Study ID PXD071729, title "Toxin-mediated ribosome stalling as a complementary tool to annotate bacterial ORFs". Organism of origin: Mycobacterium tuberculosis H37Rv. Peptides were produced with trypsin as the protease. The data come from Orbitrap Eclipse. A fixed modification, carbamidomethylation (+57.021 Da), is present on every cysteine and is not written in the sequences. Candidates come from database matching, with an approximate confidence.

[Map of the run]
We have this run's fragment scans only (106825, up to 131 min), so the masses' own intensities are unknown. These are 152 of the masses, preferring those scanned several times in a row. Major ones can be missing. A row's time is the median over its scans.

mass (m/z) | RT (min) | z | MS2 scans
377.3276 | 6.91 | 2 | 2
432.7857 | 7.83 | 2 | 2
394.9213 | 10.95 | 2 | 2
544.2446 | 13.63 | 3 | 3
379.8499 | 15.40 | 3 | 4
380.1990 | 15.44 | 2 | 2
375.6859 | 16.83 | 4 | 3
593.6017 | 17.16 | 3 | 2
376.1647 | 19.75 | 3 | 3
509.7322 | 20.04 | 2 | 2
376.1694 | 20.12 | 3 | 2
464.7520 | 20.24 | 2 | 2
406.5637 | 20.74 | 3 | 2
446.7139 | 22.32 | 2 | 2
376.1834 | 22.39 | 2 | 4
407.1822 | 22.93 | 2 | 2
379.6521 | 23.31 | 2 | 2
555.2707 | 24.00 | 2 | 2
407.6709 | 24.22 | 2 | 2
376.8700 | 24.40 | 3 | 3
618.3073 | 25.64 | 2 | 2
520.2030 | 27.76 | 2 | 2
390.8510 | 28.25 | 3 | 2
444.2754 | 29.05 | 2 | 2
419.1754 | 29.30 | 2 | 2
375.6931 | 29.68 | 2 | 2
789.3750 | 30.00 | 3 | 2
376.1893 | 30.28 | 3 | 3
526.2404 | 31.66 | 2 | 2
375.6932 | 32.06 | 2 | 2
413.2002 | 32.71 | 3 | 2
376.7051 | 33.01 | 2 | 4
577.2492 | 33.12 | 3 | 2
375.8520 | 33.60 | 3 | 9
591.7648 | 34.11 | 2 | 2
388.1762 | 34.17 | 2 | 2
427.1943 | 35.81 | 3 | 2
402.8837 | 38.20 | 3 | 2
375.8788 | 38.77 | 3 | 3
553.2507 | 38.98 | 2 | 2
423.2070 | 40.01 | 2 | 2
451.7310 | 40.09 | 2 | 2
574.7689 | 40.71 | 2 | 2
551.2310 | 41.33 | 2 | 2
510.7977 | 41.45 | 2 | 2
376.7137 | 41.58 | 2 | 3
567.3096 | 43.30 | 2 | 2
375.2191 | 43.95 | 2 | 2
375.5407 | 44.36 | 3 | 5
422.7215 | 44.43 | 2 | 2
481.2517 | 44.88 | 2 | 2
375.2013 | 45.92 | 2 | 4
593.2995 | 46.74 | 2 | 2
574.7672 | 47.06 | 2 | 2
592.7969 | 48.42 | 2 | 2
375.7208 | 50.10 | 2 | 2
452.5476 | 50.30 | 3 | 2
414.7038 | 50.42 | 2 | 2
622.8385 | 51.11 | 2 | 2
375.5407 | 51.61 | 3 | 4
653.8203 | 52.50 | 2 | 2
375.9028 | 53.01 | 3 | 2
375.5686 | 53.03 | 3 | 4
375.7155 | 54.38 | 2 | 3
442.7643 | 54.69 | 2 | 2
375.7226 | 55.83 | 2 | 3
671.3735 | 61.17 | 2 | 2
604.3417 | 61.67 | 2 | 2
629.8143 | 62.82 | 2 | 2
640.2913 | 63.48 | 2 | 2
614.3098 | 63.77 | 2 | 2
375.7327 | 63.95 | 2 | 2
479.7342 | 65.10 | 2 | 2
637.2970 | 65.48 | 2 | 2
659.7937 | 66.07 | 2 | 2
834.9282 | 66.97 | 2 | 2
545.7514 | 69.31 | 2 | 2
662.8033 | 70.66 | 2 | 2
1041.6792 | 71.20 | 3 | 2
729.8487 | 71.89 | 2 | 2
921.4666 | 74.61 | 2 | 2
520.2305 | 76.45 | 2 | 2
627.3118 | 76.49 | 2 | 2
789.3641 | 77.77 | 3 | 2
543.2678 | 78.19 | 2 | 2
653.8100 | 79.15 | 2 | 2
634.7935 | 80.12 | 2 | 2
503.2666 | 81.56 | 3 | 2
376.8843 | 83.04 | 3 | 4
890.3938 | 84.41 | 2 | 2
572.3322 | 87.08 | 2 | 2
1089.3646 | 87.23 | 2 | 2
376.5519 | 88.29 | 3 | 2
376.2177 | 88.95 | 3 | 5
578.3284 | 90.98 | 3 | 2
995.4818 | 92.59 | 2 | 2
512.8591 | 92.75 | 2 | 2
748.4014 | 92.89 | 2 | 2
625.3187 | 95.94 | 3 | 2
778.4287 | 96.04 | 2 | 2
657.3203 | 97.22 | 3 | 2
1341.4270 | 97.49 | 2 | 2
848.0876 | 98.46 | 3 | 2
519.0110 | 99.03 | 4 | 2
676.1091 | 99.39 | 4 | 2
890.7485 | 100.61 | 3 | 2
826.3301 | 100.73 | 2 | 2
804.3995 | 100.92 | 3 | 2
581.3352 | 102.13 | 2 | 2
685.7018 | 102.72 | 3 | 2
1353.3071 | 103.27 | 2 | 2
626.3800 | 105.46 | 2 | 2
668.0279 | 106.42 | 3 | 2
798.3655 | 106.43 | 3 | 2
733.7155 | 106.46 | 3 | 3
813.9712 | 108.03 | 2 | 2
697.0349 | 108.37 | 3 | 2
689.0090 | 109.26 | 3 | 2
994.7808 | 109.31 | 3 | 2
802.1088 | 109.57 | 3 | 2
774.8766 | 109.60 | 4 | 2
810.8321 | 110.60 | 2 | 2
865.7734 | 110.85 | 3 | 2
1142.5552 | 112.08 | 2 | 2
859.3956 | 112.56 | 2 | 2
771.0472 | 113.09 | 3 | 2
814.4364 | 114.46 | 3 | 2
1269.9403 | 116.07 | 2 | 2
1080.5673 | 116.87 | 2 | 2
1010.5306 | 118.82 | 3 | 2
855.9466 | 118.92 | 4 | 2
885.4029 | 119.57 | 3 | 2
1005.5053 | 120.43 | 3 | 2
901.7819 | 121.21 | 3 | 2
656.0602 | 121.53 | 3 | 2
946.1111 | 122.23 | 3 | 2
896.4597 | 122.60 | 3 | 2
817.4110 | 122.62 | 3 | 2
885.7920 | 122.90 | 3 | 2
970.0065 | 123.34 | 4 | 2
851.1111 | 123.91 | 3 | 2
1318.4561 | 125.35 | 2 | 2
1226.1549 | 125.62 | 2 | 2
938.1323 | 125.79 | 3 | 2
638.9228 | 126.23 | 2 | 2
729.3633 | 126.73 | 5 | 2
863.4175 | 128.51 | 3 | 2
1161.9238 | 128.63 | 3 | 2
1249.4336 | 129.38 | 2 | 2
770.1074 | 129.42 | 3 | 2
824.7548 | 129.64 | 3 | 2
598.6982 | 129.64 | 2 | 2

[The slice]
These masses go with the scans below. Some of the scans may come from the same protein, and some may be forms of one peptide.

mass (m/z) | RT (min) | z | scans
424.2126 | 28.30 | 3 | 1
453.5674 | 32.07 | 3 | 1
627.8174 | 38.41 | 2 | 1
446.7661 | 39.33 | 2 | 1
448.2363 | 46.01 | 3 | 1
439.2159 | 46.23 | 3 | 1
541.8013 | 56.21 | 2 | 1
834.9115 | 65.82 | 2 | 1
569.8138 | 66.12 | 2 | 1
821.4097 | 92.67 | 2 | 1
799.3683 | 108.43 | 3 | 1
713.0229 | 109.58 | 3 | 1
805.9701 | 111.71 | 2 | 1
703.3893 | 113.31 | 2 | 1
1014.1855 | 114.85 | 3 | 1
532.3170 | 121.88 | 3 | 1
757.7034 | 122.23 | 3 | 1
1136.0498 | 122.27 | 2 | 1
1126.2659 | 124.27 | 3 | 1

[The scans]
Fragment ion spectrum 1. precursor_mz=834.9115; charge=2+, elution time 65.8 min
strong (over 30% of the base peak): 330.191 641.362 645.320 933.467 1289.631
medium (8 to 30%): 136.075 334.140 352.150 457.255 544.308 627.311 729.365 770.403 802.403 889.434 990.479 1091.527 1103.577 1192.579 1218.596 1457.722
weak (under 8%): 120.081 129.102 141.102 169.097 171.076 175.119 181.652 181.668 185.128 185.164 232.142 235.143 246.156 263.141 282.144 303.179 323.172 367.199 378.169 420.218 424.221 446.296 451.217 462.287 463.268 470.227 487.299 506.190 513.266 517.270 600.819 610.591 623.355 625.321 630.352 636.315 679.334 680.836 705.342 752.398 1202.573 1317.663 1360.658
Peaks accounted for: 544.308 -> y5+, 641.362 -> y6+ +P, 770.403 -> y7+ +E, 933.467 -> y8+ +Y, 1103.577 -> y10+ +GI, 1218.596 -> y11+ +D, 1317.663 -> y12+ +V, 352.150 -> b3+ +STY, 451.217 -> b4+ +V, 129.102 -> y1-H2O+, 623.355 -> y6-H2O+, 752.398 -> y7-H2O+, 171.076 -> b2-H2O+, 334.140 -> b3-H2O+, 323.172 -> int(PPQ), 424.221 -> int(PPQT), 136.075 -> imm(Y)
Top hit: STYVDGIYEPPQTAK, 0.98
Protein: ESX-3 secretion system protein EccC3 (eccC3, P9WNA9)

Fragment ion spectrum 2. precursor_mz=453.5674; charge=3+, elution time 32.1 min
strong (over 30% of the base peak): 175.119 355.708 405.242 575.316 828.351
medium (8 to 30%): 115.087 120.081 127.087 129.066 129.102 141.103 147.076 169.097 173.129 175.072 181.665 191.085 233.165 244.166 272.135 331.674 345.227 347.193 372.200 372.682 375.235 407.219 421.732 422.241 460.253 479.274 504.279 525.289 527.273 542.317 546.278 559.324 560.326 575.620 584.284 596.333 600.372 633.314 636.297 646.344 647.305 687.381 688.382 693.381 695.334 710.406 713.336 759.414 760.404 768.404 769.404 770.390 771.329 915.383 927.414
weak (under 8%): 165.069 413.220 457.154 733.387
Peaks accounted for: 175.119 -> y1+ +R, 375.235 -> y3+ +LS, 504.279 -> y4+ +E, 575.316 -> y5+ +A, 646.344 -> y6+ +A, 733.387 -> y7+ +S, 479.274 -> b5+, 713.336 -> b7+ +M(ox)S, 695.334 -> b7-H2O+, 584.284 -> b12-NH3++
Top hit: RPPAGM(ox)SAAELSR, 0.99
Protein: ESX-3 secretion system protein EccC3 (eccC3, P9WNA9)
Probable second peptide in the scan: M(ox)AQVDVAR (2+), giving 345.227 -> y3+, 460.253 -> y4+, 559.324 -> y5+, 687.381 -> y6+

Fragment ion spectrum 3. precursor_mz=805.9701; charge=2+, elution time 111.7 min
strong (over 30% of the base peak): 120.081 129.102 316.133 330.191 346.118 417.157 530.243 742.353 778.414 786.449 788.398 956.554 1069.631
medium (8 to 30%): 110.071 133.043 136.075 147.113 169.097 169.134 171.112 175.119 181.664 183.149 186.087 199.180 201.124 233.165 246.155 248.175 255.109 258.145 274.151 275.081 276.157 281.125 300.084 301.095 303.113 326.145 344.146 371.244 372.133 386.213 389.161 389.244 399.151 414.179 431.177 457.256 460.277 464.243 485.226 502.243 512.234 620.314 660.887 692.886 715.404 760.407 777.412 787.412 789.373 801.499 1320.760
Peaks accounted for: 175.119 -> y1+ +R, 246.155 -> y2+ +A, 715.404 -> y6+, 786.449 -> y7+ +A, 956.554 -> y9+ +GL, 1069.631 -> y10+ +L, 692.886 -> y13++ +PAM(ox), 1320.760 -> y13-CH4SO+, 660.887 -> y13-CH4SO++, 199.180 -> a2+
Top hit: IIPAM(ox)LGLANLIEAR, 0.90
Protein: ESX-3 secretion system protein EccC3 (eccC3, P9WNA9)

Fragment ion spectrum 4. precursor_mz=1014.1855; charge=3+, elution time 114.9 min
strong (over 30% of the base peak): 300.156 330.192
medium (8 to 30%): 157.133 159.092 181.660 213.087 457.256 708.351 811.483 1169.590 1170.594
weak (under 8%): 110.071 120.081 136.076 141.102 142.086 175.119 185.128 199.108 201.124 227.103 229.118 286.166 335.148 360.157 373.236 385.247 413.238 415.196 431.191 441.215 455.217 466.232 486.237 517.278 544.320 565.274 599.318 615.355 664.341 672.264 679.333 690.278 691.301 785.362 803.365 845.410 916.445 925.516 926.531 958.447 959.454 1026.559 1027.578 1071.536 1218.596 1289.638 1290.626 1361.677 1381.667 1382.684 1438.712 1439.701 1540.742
Peaks accounted for: 175.119 -> y1+ +R, 544.320 -> y5+, 615.355 -> y6+ +A, 811.483 -> y8+ +PV, 925.516 -> y9+ +N, 1026.559 -> y10+ +T, 958.447 -> b9+, 1071.536 -> b10+ +L, 1218.596 -> b11+ +F, 1289.638 -> b12+ +A, 1439.701 -> b14-H2O+, 110.071 -> imm(H), 120.081 -> imm(F), 959.454 -> b9+ isotope
Top hit: GLTMAAEHFLFAAPELDAQTNPVAAINAR picked at isotope +1, 0.90
Protein: ESX-3 secretion system protein EccC3 (eccC3, P9WNA9)

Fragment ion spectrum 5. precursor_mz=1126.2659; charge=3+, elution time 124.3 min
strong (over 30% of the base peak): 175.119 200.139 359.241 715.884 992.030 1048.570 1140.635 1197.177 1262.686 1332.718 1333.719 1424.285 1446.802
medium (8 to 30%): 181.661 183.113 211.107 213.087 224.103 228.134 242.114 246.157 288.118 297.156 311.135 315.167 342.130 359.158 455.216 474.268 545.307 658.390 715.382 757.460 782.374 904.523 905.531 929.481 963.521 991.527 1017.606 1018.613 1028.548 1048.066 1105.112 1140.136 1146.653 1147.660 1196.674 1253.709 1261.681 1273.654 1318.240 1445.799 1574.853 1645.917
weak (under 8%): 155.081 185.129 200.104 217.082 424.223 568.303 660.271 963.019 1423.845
Peaks accounted for: 175.119 -> y1+ +R, 359.241 -> y3+ +AL, 474.268 -> y4+ +D, 1273.654 -> y12+, 715.382 -> y13++ +R, 963.019 -> y18++, 991.527 -> y19++ +G, 1048.066 -> y20++ +L, 1140.136 -> y22++ +AL, 1196.674 -> y23++ +I, 228.134 -> b2+ +NL, 315.167 -> b3+ +S, 211.107 -> b2-NH3+, 297.156 -> b3-H2O+, 200.139 -> a2+, 288.118 -> int(TDA), 342.130 -> int(PDE), 455.216 -> int(PDEL), 568.303 -> int(PDELI), 715.884 -> y13++ isotope, 963.521 -> y18++ isotope, 992.030 -> y19++ isotope
Top hit: NLSTDPDELIALLGPVLADRPAFTGQPTDALR, 0.90
Protein: ESX-3 secretion system protein EccC3 (eccC3, P9WNA9)

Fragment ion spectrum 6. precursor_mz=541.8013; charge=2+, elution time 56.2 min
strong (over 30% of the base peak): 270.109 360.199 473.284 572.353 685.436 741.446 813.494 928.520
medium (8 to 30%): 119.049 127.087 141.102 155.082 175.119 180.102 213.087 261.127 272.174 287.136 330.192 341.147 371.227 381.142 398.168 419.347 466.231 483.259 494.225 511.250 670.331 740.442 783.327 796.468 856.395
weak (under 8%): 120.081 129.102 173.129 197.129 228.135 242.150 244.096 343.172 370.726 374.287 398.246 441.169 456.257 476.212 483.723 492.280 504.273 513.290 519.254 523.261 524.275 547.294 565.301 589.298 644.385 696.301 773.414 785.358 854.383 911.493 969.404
Peaks accounted for: 175.119 -> y1+ +R, 360.199 -> y3+ +GQ, 473.284 -> y4+ +I, 572.353 -> y5+ +V, 685.436 -> y6+ +L, 813.494 -> y7+ +Q, 928.520 -> y8+ +D, 513.290 -> y9++ +P, 155.082 -> b2+ +GP, 270.109 -> b3+ +D, 398.168 -> b4+ +Q, 511.250 -> b5+ +L, 343.172 -> y3-NH3+, 456.257 -> y4-NH3+, 796.468 -> y7-NH3+, 911.493 -> y8-NH3+, 381.142 -> b4-NH3+, 494.225 -> b5-NH3+, 127.087 -> a2+, 483.259 -> a5+, 213.087 -> int(PD), 242.150 -> int(QL), 341.147 -> int(PDQ)
Top hit: GPDQLVIGQR, 0.99
Protein: ESX-3 secretion system protein EccC3 (eccC3, P9WNA9)
Probable second peptide in the scan: VQADFANYR (2+), giving 228.135 -> b2+, 523.261 -> y4+, 670.331 -> y5+, 785.358 -> y6+, 856.395 -> y7+

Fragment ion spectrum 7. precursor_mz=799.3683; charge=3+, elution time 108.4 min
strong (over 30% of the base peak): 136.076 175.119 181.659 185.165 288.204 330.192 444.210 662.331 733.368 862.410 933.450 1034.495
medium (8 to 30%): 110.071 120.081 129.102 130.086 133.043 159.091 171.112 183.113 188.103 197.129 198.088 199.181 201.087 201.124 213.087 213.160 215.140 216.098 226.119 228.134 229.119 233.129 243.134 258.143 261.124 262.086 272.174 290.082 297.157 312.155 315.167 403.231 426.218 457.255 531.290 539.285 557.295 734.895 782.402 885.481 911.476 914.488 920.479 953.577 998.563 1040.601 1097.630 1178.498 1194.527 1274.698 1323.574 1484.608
Peaks accounted for: 175.119 -> y1+ +R, 288.204 -> y2+ +L, 403.231 -> y3+ +D, 531.290 -> y4+ +Q, 662.331 -> y5+ +M, 733.368 -> y6+ +A, 862.410 -> y7+ +E, 933.450 -> y8+ +A, 1034.495 -> y9+ +T, 1194.527 -> y10+ +C, 1323.574 -> y11+ +E, 216.098 -> b2+ +NT, 315.167 -> b3+ +V, 444.210 -> b4+ +E, 557.295 -> b5+ +I, 198.088 -> b2-H2O+, 297.157 -> b3-H2O+, 539.285 -> b5-H2O+, 782.402 -> b8-H2O+, 188.103 -> a2+, 171.112 -> int(GI), 183.113 -> int(TV-H2O), 185.165 -> int(IV-CO), 201.087 -> int(AE), 201.124 -> int(TV), 213.160 -> int(IV), 215.140 -> int(EI-CO), 229.119 -> int(VE), 243.134 -> int(EI), 258.143 -> int(SGI), 262.086 -> int(CT), 290.082 -> int(CE), 133.043 -> imm(C(cam))
Top hit: NTVEIVSGICECTAEAMQDLR, 0.99
Protein: Putative glutamate--cysteine ligase 2 (Rv0433, P9WPK9)

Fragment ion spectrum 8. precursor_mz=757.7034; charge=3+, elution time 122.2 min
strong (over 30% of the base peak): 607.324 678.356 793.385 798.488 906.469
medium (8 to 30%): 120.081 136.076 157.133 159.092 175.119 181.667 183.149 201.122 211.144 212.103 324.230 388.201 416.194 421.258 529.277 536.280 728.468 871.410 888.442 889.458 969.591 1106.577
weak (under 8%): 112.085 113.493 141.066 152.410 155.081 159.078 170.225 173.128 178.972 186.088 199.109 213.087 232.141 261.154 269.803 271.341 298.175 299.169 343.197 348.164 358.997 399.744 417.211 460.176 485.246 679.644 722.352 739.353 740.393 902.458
Peaks accounted for: 175.119 -> y1+ +R, 421.258 -> y3+ +FV, 536.280 -> y4+ +D, 607.324 -> y5+ +A, 678.356 -> y6+ +A, 793.385 -> y7+ +D, 906.469 -> y8+ +L, 1106.577 -> y10+ +SL, 159.078 -> b2+ +GT, 416.194 -> b4+ +AW, 529.277 -> b5+ +L, 889.458 -> y8-NH3+, 141.066 -> b2-H2O+, 212.103 -> b3-H2O+, 388.201 -> a4+, 173.128 -> int(SL-CO), 201.122 -> int(SL), 112.085 -> imm(R-NH3), 120.081 -> imm(F), 159.092 -> imm(W)
Top hit: GTAWLDTGTFDSLLDAADFVR, 0.99
Protein: Glucose-1-phosphate thymidylyltransferase (rmlA, P9WH13)

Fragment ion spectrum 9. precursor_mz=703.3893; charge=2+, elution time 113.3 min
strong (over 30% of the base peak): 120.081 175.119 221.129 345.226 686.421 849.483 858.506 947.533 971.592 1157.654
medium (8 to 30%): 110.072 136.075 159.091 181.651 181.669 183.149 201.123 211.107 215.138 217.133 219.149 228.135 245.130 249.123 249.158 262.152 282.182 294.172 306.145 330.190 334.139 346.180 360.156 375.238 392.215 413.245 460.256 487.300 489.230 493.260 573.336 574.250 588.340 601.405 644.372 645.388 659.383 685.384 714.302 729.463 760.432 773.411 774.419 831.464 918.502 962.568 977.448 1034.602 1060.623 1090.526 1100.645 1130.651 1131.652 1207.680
Peaks accounted for: 175.119 -> y1+ +R, 262.152 -> y2+ +S, 375.238 -> y3+ +L, 601.405 -> y5+ +LL, 729.463 -> y6+ +Q, 858.506 -> y7+ +E, 971.592 -> y8+ +L, 1100.645 -> y9+ +E, 1157.654 -> y10+ +G, 249.123 -> b2+ +TF, 306.145 -> b3+ +G, 221.129 -> a2+, 334.139 -> int(FGE), 120.081 -> imm(F)
Top hit: TFGELEQLLLSR, 0.99
Protein: ESX-3 secretion system protein EccC3 (eccC3, P9WNA9)
Probable second peptide in the scan: VQFQSGGANSPALYLLDGLR (3+), giving 228.135 -> b2+, 345.226 -> y3+, 573.336 -> y5+, 686.421 -> y6+, 849.483 -> y7+, 962.568 -> y8+, 1130.651 -> y10+

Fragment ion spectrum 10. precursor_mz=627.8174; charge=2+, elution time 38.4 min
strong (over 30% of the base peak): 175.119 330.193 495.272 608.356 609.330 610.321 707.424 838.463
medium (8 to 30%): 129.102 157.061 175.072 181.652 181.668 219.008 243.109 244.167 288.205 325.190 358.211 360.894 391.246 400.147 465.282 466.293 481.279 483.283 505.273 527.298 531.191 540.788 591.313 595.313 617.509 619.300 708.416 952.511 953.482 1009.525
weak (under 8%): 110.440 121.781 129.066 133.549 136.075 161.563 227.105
Peaks accounted for: 244.167 -> y2+ +PK, 358.211 -> y4+ +GG, 495.272 -> y5+ +H, 608.356 -> y6+ +I, 707.424 -> y7+ +V, 838.463 -> y8+ +M, 952.511 -> y9+ +N, 1009.525 -> y10+ +G, 505.273 -> y10++, 540.788 -> y11++ +A, 175.072 -> b2+ +SS, 129.102 -> y1-H2O+, 157.061 -> b2-H2O+, 400.147 -> b5-NH3+, 531.191 -> b6-NH3+, 619.300 -> parent-NH3++, 243.109 -> int(AGN)
Top hit: SSAGNMVIHGGPK, 0.99
Protein: ESX-3 secretion system protein EccC3 (eccC3, P9WNA9)

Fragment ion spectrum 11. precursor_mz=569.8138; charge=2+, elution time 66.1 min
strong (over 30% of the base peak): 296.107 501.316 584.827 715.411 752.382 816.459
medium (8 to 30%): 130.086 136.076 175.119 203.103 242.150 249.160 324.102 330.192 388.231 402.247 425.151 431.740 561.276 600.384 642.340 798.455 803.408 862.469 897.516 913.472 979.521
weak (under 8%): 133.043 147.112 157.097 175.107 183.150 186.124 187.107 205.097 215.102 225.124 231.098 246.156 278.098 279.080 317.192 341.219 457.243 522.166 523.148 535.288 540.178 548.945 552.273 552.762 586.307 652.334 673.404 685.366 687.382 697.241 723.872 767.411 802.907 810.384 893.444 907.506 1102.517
Peaks accounted for: 147.112 -> y1+ +K, 652.334 -> y6+, 862.469 -> y8+ +PI, 431.740 -> y8++, 130.086 -> y1-NH3+, 249.160 -> a2+, 136.076 -> imm(Y)
Top hit: LYPITM(ox)GISK, 0.90
Protein: Glucose-1-phosphate thymidylyltransferase (rmlA, P9WH13)

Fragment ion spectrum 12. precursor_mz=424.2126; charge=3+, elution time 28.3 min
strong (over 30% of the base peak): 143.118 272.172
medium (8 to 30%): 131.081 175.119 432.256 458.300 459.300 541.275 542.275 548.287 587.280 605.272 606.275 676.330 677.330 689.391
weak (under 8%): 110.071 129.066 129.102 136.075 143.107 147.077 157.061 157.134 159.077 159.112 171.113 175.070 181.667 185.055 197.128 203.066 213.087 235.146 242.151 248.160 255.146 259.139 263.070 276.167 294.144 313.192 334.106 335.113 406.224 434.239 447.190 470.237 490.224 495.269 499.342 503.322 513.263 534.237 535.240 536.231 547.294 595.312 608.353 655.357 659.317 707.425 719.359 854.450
Relative to scan 10, the neutral mass is about 16.00 Da heavier. Shared peaks include scan 10's b2+, y5+, y6+ and y7+. Moved by the same mass, divided by the ion's charge: scan 10's y8+ to 854.450, y10++ to 513.263.
Peaks accounted for: 495.269 -> y5+, 608.353 -> y6+ +I, 707.425 -> y7+ +V, 854.450 -> y8+ +M(ox), 513.263 -> y10++ +GN, 175.070 -> b2+ +SS, 129.102 -> y1-H2O+, 157.061 -> b2-H2O+, 147.077 -> a2+, 110.071 -> imm(H)
Top hit: SSAGNM(ox)VIHGGPK, 0.90
Protein: ESX-3 secretion system protein EccC3 (eccC3, P9WNA9)

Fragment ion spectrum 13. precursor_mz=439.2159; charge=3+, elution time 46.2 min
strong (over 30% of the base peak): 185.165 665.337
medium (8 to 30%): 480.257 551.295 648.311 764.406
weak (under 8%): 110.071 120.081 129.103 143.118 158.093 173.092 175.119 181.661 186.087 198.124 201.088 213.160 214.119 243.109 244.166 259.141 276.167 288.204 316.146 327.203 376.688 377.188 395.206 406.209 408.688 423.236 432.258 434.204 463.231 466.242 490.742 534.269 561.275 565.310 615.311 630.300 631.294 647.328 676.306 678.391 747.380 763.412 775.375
Peaks accounted for: 175.119 -> y1+ +R, 288.204 -> y2+ +I, 408.688 -> y6++, 158.093 -> y1-NH3+, 615.311 -> y5-CH4SO+, 376.688 -> y6-CH4SO++, 244.166 -> a3+, 110.071 -> imm(H)
Top hit: TGIIDHM(ox)DEIR, 0.90
Protein: Putative glutamate--cysteine ligase 2 (Rv0433, P9WPK9)
Probable second peptide in the scan: LVNAGFTR (2+), giving 213.160 -> b2+, 276.167 -> y2+, 327.203 -> b3+, 423.236 -> y3+, 480.257 -> y4+, 551.295 -> y5+, 665.337 -> y6+, 764.406 -> y7+

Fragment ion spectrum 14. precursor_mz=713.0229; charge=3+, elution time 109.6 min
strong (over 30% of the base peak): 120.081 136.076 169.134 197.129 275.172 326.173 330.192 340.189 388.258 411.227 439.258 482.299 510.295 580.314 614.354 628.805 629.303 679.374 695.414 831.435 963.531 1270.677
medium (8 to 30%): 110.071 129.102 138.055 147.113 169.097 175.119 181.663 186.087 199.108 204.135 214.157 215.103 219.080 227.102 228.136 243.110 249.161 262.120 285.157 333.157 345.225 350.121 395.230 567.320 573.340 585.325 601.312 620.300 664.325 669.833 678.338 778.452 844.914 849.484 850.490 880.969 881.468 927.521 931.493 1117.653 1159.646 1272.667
Peaks accounted for: 175.119 -> y1+ +R, 831.435 -> y6+, 1270.677 -> y11+, 219.080 -> b2+ +AM(ox), 350.121 -> b3+ +M, 110.071 -> imm(H), 120.081 -> imm(F)
Top hit: AM(ox)MFQQLPTAGLPFHFQR picked at isotope +1, 0.35
Protein: Putative glutamate--cysteine ligase 2 (Rv0433, P9WPK9), if the peptide is right

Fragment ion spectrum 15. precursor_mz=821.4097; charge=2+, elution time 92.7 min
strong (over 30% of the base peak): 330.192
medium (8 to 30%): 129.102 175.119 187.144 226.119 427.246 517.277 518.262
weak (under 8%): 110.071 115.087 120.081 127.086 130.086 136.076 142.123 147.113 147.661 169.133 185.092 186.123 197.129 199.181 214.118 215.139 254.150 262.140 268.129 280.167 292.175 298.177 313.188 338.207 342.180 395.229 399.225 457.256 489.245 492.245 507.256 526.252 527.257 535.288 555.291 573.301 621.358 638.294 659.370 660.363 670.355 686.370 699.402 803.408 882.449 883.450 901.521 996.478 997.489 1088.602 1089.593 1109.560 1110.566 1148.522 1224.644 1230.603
Peaks accounted for: 147.113 -> y1+ +K, 670.355 -> y6+, 1148.522 -> y10+, 338.207 -> b3+ +(pyro)-QII, 395.229 -> b4+ +G, 129.102 -> y1-H2O+, 130.086 -> y1-NH3+, 186.123 -> y2-H2O+, 197.129 -> a2+, 110.071 -> imm(H), 136.076 -> imm(Y)
Top hit: (pyro)-QIIGVEDAYHIESGK, 0.90
Protein: ESX-3 secretion system protein EccC3 (eccC3, P9WNA9)

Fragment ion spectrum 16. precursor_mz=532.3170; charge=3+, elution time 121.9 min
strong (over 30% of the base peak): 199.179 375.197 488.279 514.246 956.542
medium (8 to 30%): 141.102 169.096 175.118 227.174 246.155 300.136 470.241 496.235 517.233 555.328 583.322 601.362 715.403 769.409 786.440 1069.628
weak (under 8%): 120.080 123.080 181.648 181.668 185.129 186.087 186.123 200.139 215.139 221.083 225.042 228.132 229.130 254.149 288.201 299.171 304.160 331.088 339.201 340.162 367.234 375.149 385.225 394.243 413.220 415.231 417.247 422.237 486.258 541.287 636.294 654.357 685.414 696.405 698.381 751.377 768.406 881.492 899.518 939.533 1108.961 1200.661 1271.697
Relative to scan 3, the neutral mass is about 16.00 Da lighter. Shared peaks include scan 3's y1+, y2+, y6+, y7+, y9+ and y10+.
Peaks accounted for: 175.118 -> y1+ +R, 246.155 -> y2+ +A, 375.197 -> y3+ +E, 488.279 -> y4+ +I, 601.362 -> y5+ +L, 715.403 -> y6+ +N, 786.440 -> y7+ +A, 899.518 -> y8+ +L, 956.542 -> y9+ +G, 1069.628 -> y10+ +L, 1200.661 -> y11+ +M, 1271.697 -> y12+ +A, 227.174 -> b2+ +II, 696.405 -> b7+, 229.130 -> y2-NH3+, 698.381 -> y6-NH3+, 769.409 -> y7-NH3+, 199.179 -> a2+, 141.102 -> int(PA-CO), 169.096 -> int(PA), 185.129 -> int(LA), 186.087 -> int(AN), 200.139 -> int(NL-CO), 228.132 -> int(NL), 299.171 -> int(LAN), 300.136 -> int(PAM), 413.220 -> int(IPAM), 415.231 -> int(MLGL), 470.241 -> int(PAMLG), 583.322 -> int(PAMLGL)
Top hit: IIPAMLGLANLIEAR, 0.99
Protein: ESX-3 secretion system protein EccC3 (eccC3, P9WNA9)

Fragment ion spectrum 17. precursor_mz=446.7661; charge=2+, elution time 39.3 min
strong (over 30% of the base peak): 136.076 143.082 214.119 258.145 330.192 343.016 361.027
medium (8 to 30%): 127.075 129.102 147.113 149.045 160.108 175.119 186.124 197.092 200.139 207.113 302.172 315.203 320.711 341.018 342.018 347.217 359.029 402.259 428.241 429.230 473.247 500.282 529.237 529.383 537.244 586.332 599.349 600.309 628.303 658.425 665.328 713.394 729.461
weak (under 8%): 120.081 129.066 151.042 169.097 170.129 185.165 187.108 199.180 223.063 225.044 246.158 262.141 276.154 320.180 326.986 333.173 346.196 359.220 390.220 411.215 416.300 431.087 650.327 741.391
Peaks accounted for: 175.119 -> y1+ +R, 416.300 -> y3+ +IK, 529.383 -> y4+ +L, 658.425 -> y5+ +E, 729.461 -> y6+ +A, 320.711 -> y5-H2O++, 207.113 -> a2+, 136.076 -> imm(Y)
Top hit: YAELIKR, 0.90
Protein: Putative glutamate--cysteine ligase 2 (Rv0433, P9WPK9)

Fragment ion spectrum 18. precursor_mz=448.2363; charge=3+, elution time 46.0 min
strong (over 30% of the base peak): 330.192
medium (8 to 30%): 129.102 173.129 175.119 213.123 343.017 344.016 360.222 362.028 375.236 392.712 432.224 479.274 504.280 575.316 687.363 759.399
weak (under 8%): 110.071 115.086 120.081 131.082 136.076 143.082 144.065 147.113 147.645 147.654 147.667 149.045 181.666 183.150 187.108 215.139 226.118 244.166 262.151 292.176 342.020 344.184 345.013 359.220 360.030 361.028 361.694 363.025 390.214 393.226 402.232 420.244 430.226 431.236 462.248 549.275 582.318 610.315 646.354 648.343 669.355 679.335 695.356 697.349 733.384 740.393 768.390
Compared with scan 2, this peptide measures about 15.99 Da lighter. The peaks in common include that scan's b5+, y1+, y3+, y4+, y5+, y6+ and y7+. Shifted by that mass: that scan's b7+ to 697.349.
Peaks accounted for: 175.119 -> y1+ +R, 262.151 -> y2+ +S, 375.236 -> y3+ +L, 504.280 -> y4+ +E, 575.316 -> y5+ +A, 646.354 -> y6+ +A, 733.384 -> y7+ +S, 479.274 -> b5+, 610.315 -> b6+ +M, 697.349 -> b7+ +S, 768.390 -> b8+ +A, 462.248 -> b5-NH3+, 679.335 -> b7-H2O+, 582.318 -> a6+, 669.355 -> a7+, 740.393 -> a8+, 226.118 -> int(PAG)
Top hit: RPPAGMSAAELSR, 0.99
Protein: ESX-3 secretion system protein EccC3 (eccC3, P9WNA9)

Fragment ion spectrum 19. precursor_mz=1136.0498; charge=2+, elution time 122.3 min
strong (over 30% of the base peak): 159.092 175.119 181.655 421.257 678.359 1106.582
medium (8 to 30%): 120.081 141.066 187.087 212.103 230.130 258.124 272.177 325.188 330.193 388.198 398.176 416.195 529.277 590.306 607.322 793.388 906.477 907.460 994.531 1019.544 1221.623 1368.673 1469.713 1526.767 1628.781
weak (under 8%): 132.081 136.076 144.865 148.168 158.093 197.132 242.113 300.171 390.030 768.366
The same neutral mass as scan 8, at another charge and at about the same time. Shared peaks include scan 8's b5+, y1+, y3+, y5+, y6+, y7+, y8+ and y10+.
Peaks accounted for: 175.119 -> y1+ +R, 421.257 -> y3+ +FV, 607.322 -> y5+ +AD, 678.359 -> y6+ +A, 793.388 -> y7+ +D, 906.477 -> y8+ +L, 1019.544 -> y9+ +L, 1106.582 -> y10+ +S, 1221.623 -> y11+ +D, 1368.673 -> y12+ +F, 1469.713 -> y13+ +T, 1526.767 -> y14+ +G, 416.195 -> b4+, 529.277 -> b5+ +L, 158.093 -> y1-NH3+, 141.066 -> b2-H2O+, 212.103 -> b3-H2O+, 398.176 -> b4-H2O+, 388.198 -> a4+, 230.130 -> int(AW-CO), 258.124 -> int(AW), 272.177 -> int(WL-CO), 300.171 -> int(WL), 120.081 -> imm(F), 159.092 -> imm(W)
Top hit: GTAWLDTGTFDSLLDAADFVR, 0.99
Protein: Glucose-1-phosphate thymidylyltransferase (rmlA, P9WH13)

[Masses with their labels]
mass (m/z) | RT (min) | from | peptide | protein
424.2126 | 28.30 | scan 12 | SSAGNM(ox)VIHGGPK | eccC3
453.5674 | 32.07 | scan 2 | RPPAGM(ox)SAAELSR | eccC3
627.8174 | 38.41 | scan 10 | SSAGNMVIHGGPK | eccC3
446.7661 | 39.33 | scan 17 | YAELIKR | Rv0433
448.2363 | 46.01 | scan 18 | RPPAGMSAAELSR | eccC3
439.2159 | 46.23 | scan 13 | TGIIDHM(ox)DEIR | Rv0433
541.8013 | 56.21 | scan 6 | GPDQLVIGQR | eccC3
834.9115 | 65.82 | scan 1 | STYVDGIYEPPQTAK | eccC3
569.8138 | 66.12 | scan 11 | LYPITM(ox)GISK | rmlA
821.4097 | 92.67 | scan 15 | (pyro)-QIIGVEDAYHIESGK | eccC3
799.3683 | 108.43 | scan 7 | NTVEIVSGICECTAEAMQDLR | Rv0433
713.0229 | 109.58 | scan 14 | AM(ox)MFQQLPTAGLPFHFQR picked at isotope +1 (only a guess) | Rv0433, if the peptide is right
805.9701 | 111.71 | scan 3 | IIPAM(ox)LGLANLIEAR | eccC3
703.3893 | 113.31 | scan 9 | TFGELEQLLLSR | eccC3
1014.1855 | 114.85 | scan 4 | GLTMAAEHFLFAAPELDAQTNPVAAINAR picked at isotope +1 | eccC3
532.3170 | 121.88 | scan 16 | IIPAMLGLANLIEAR | eccC3
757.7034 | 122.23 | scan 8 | GTAWLDTGTFDSLLDAADFVR | rmlA
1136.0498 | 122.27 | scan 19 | GTAWLDTGTFDSLLDAADFVR | rmlA
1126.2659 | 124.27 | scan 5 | NLSTDPDELIALLGPVLADRPAFTGQPTDALR | eccC3

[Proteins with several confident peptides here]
- Scans 1, 2, 3, 4, 5, 6, 9, 10, 12, 15, 16 and 18: 9 peptides of ESX-3 secretion system protein EccC3 (eccC3, P9WNA9). These scans cover residues 281-312, 663-677, 698-712, 820-832, 891-902, 1022-1050, 1077-1086 and 1162-1189 of its 1330 residues.
- Scans 7, 13 and 17: 3 peptides of Putative glutamate--cysteine ligase 2 (Rv0433, P9WPK9). These scans cover residues 60-80, 119-125 and 217-227 of its 376 residues. Scan 14 may belong here too.
- Scans 8, 11 and 19: 2 peptides of Glucose-1-phosphate thymidylyltransferase (rmlA, P9WH13). These scans cover residues 14-23 and 217-237 of its 288 residues.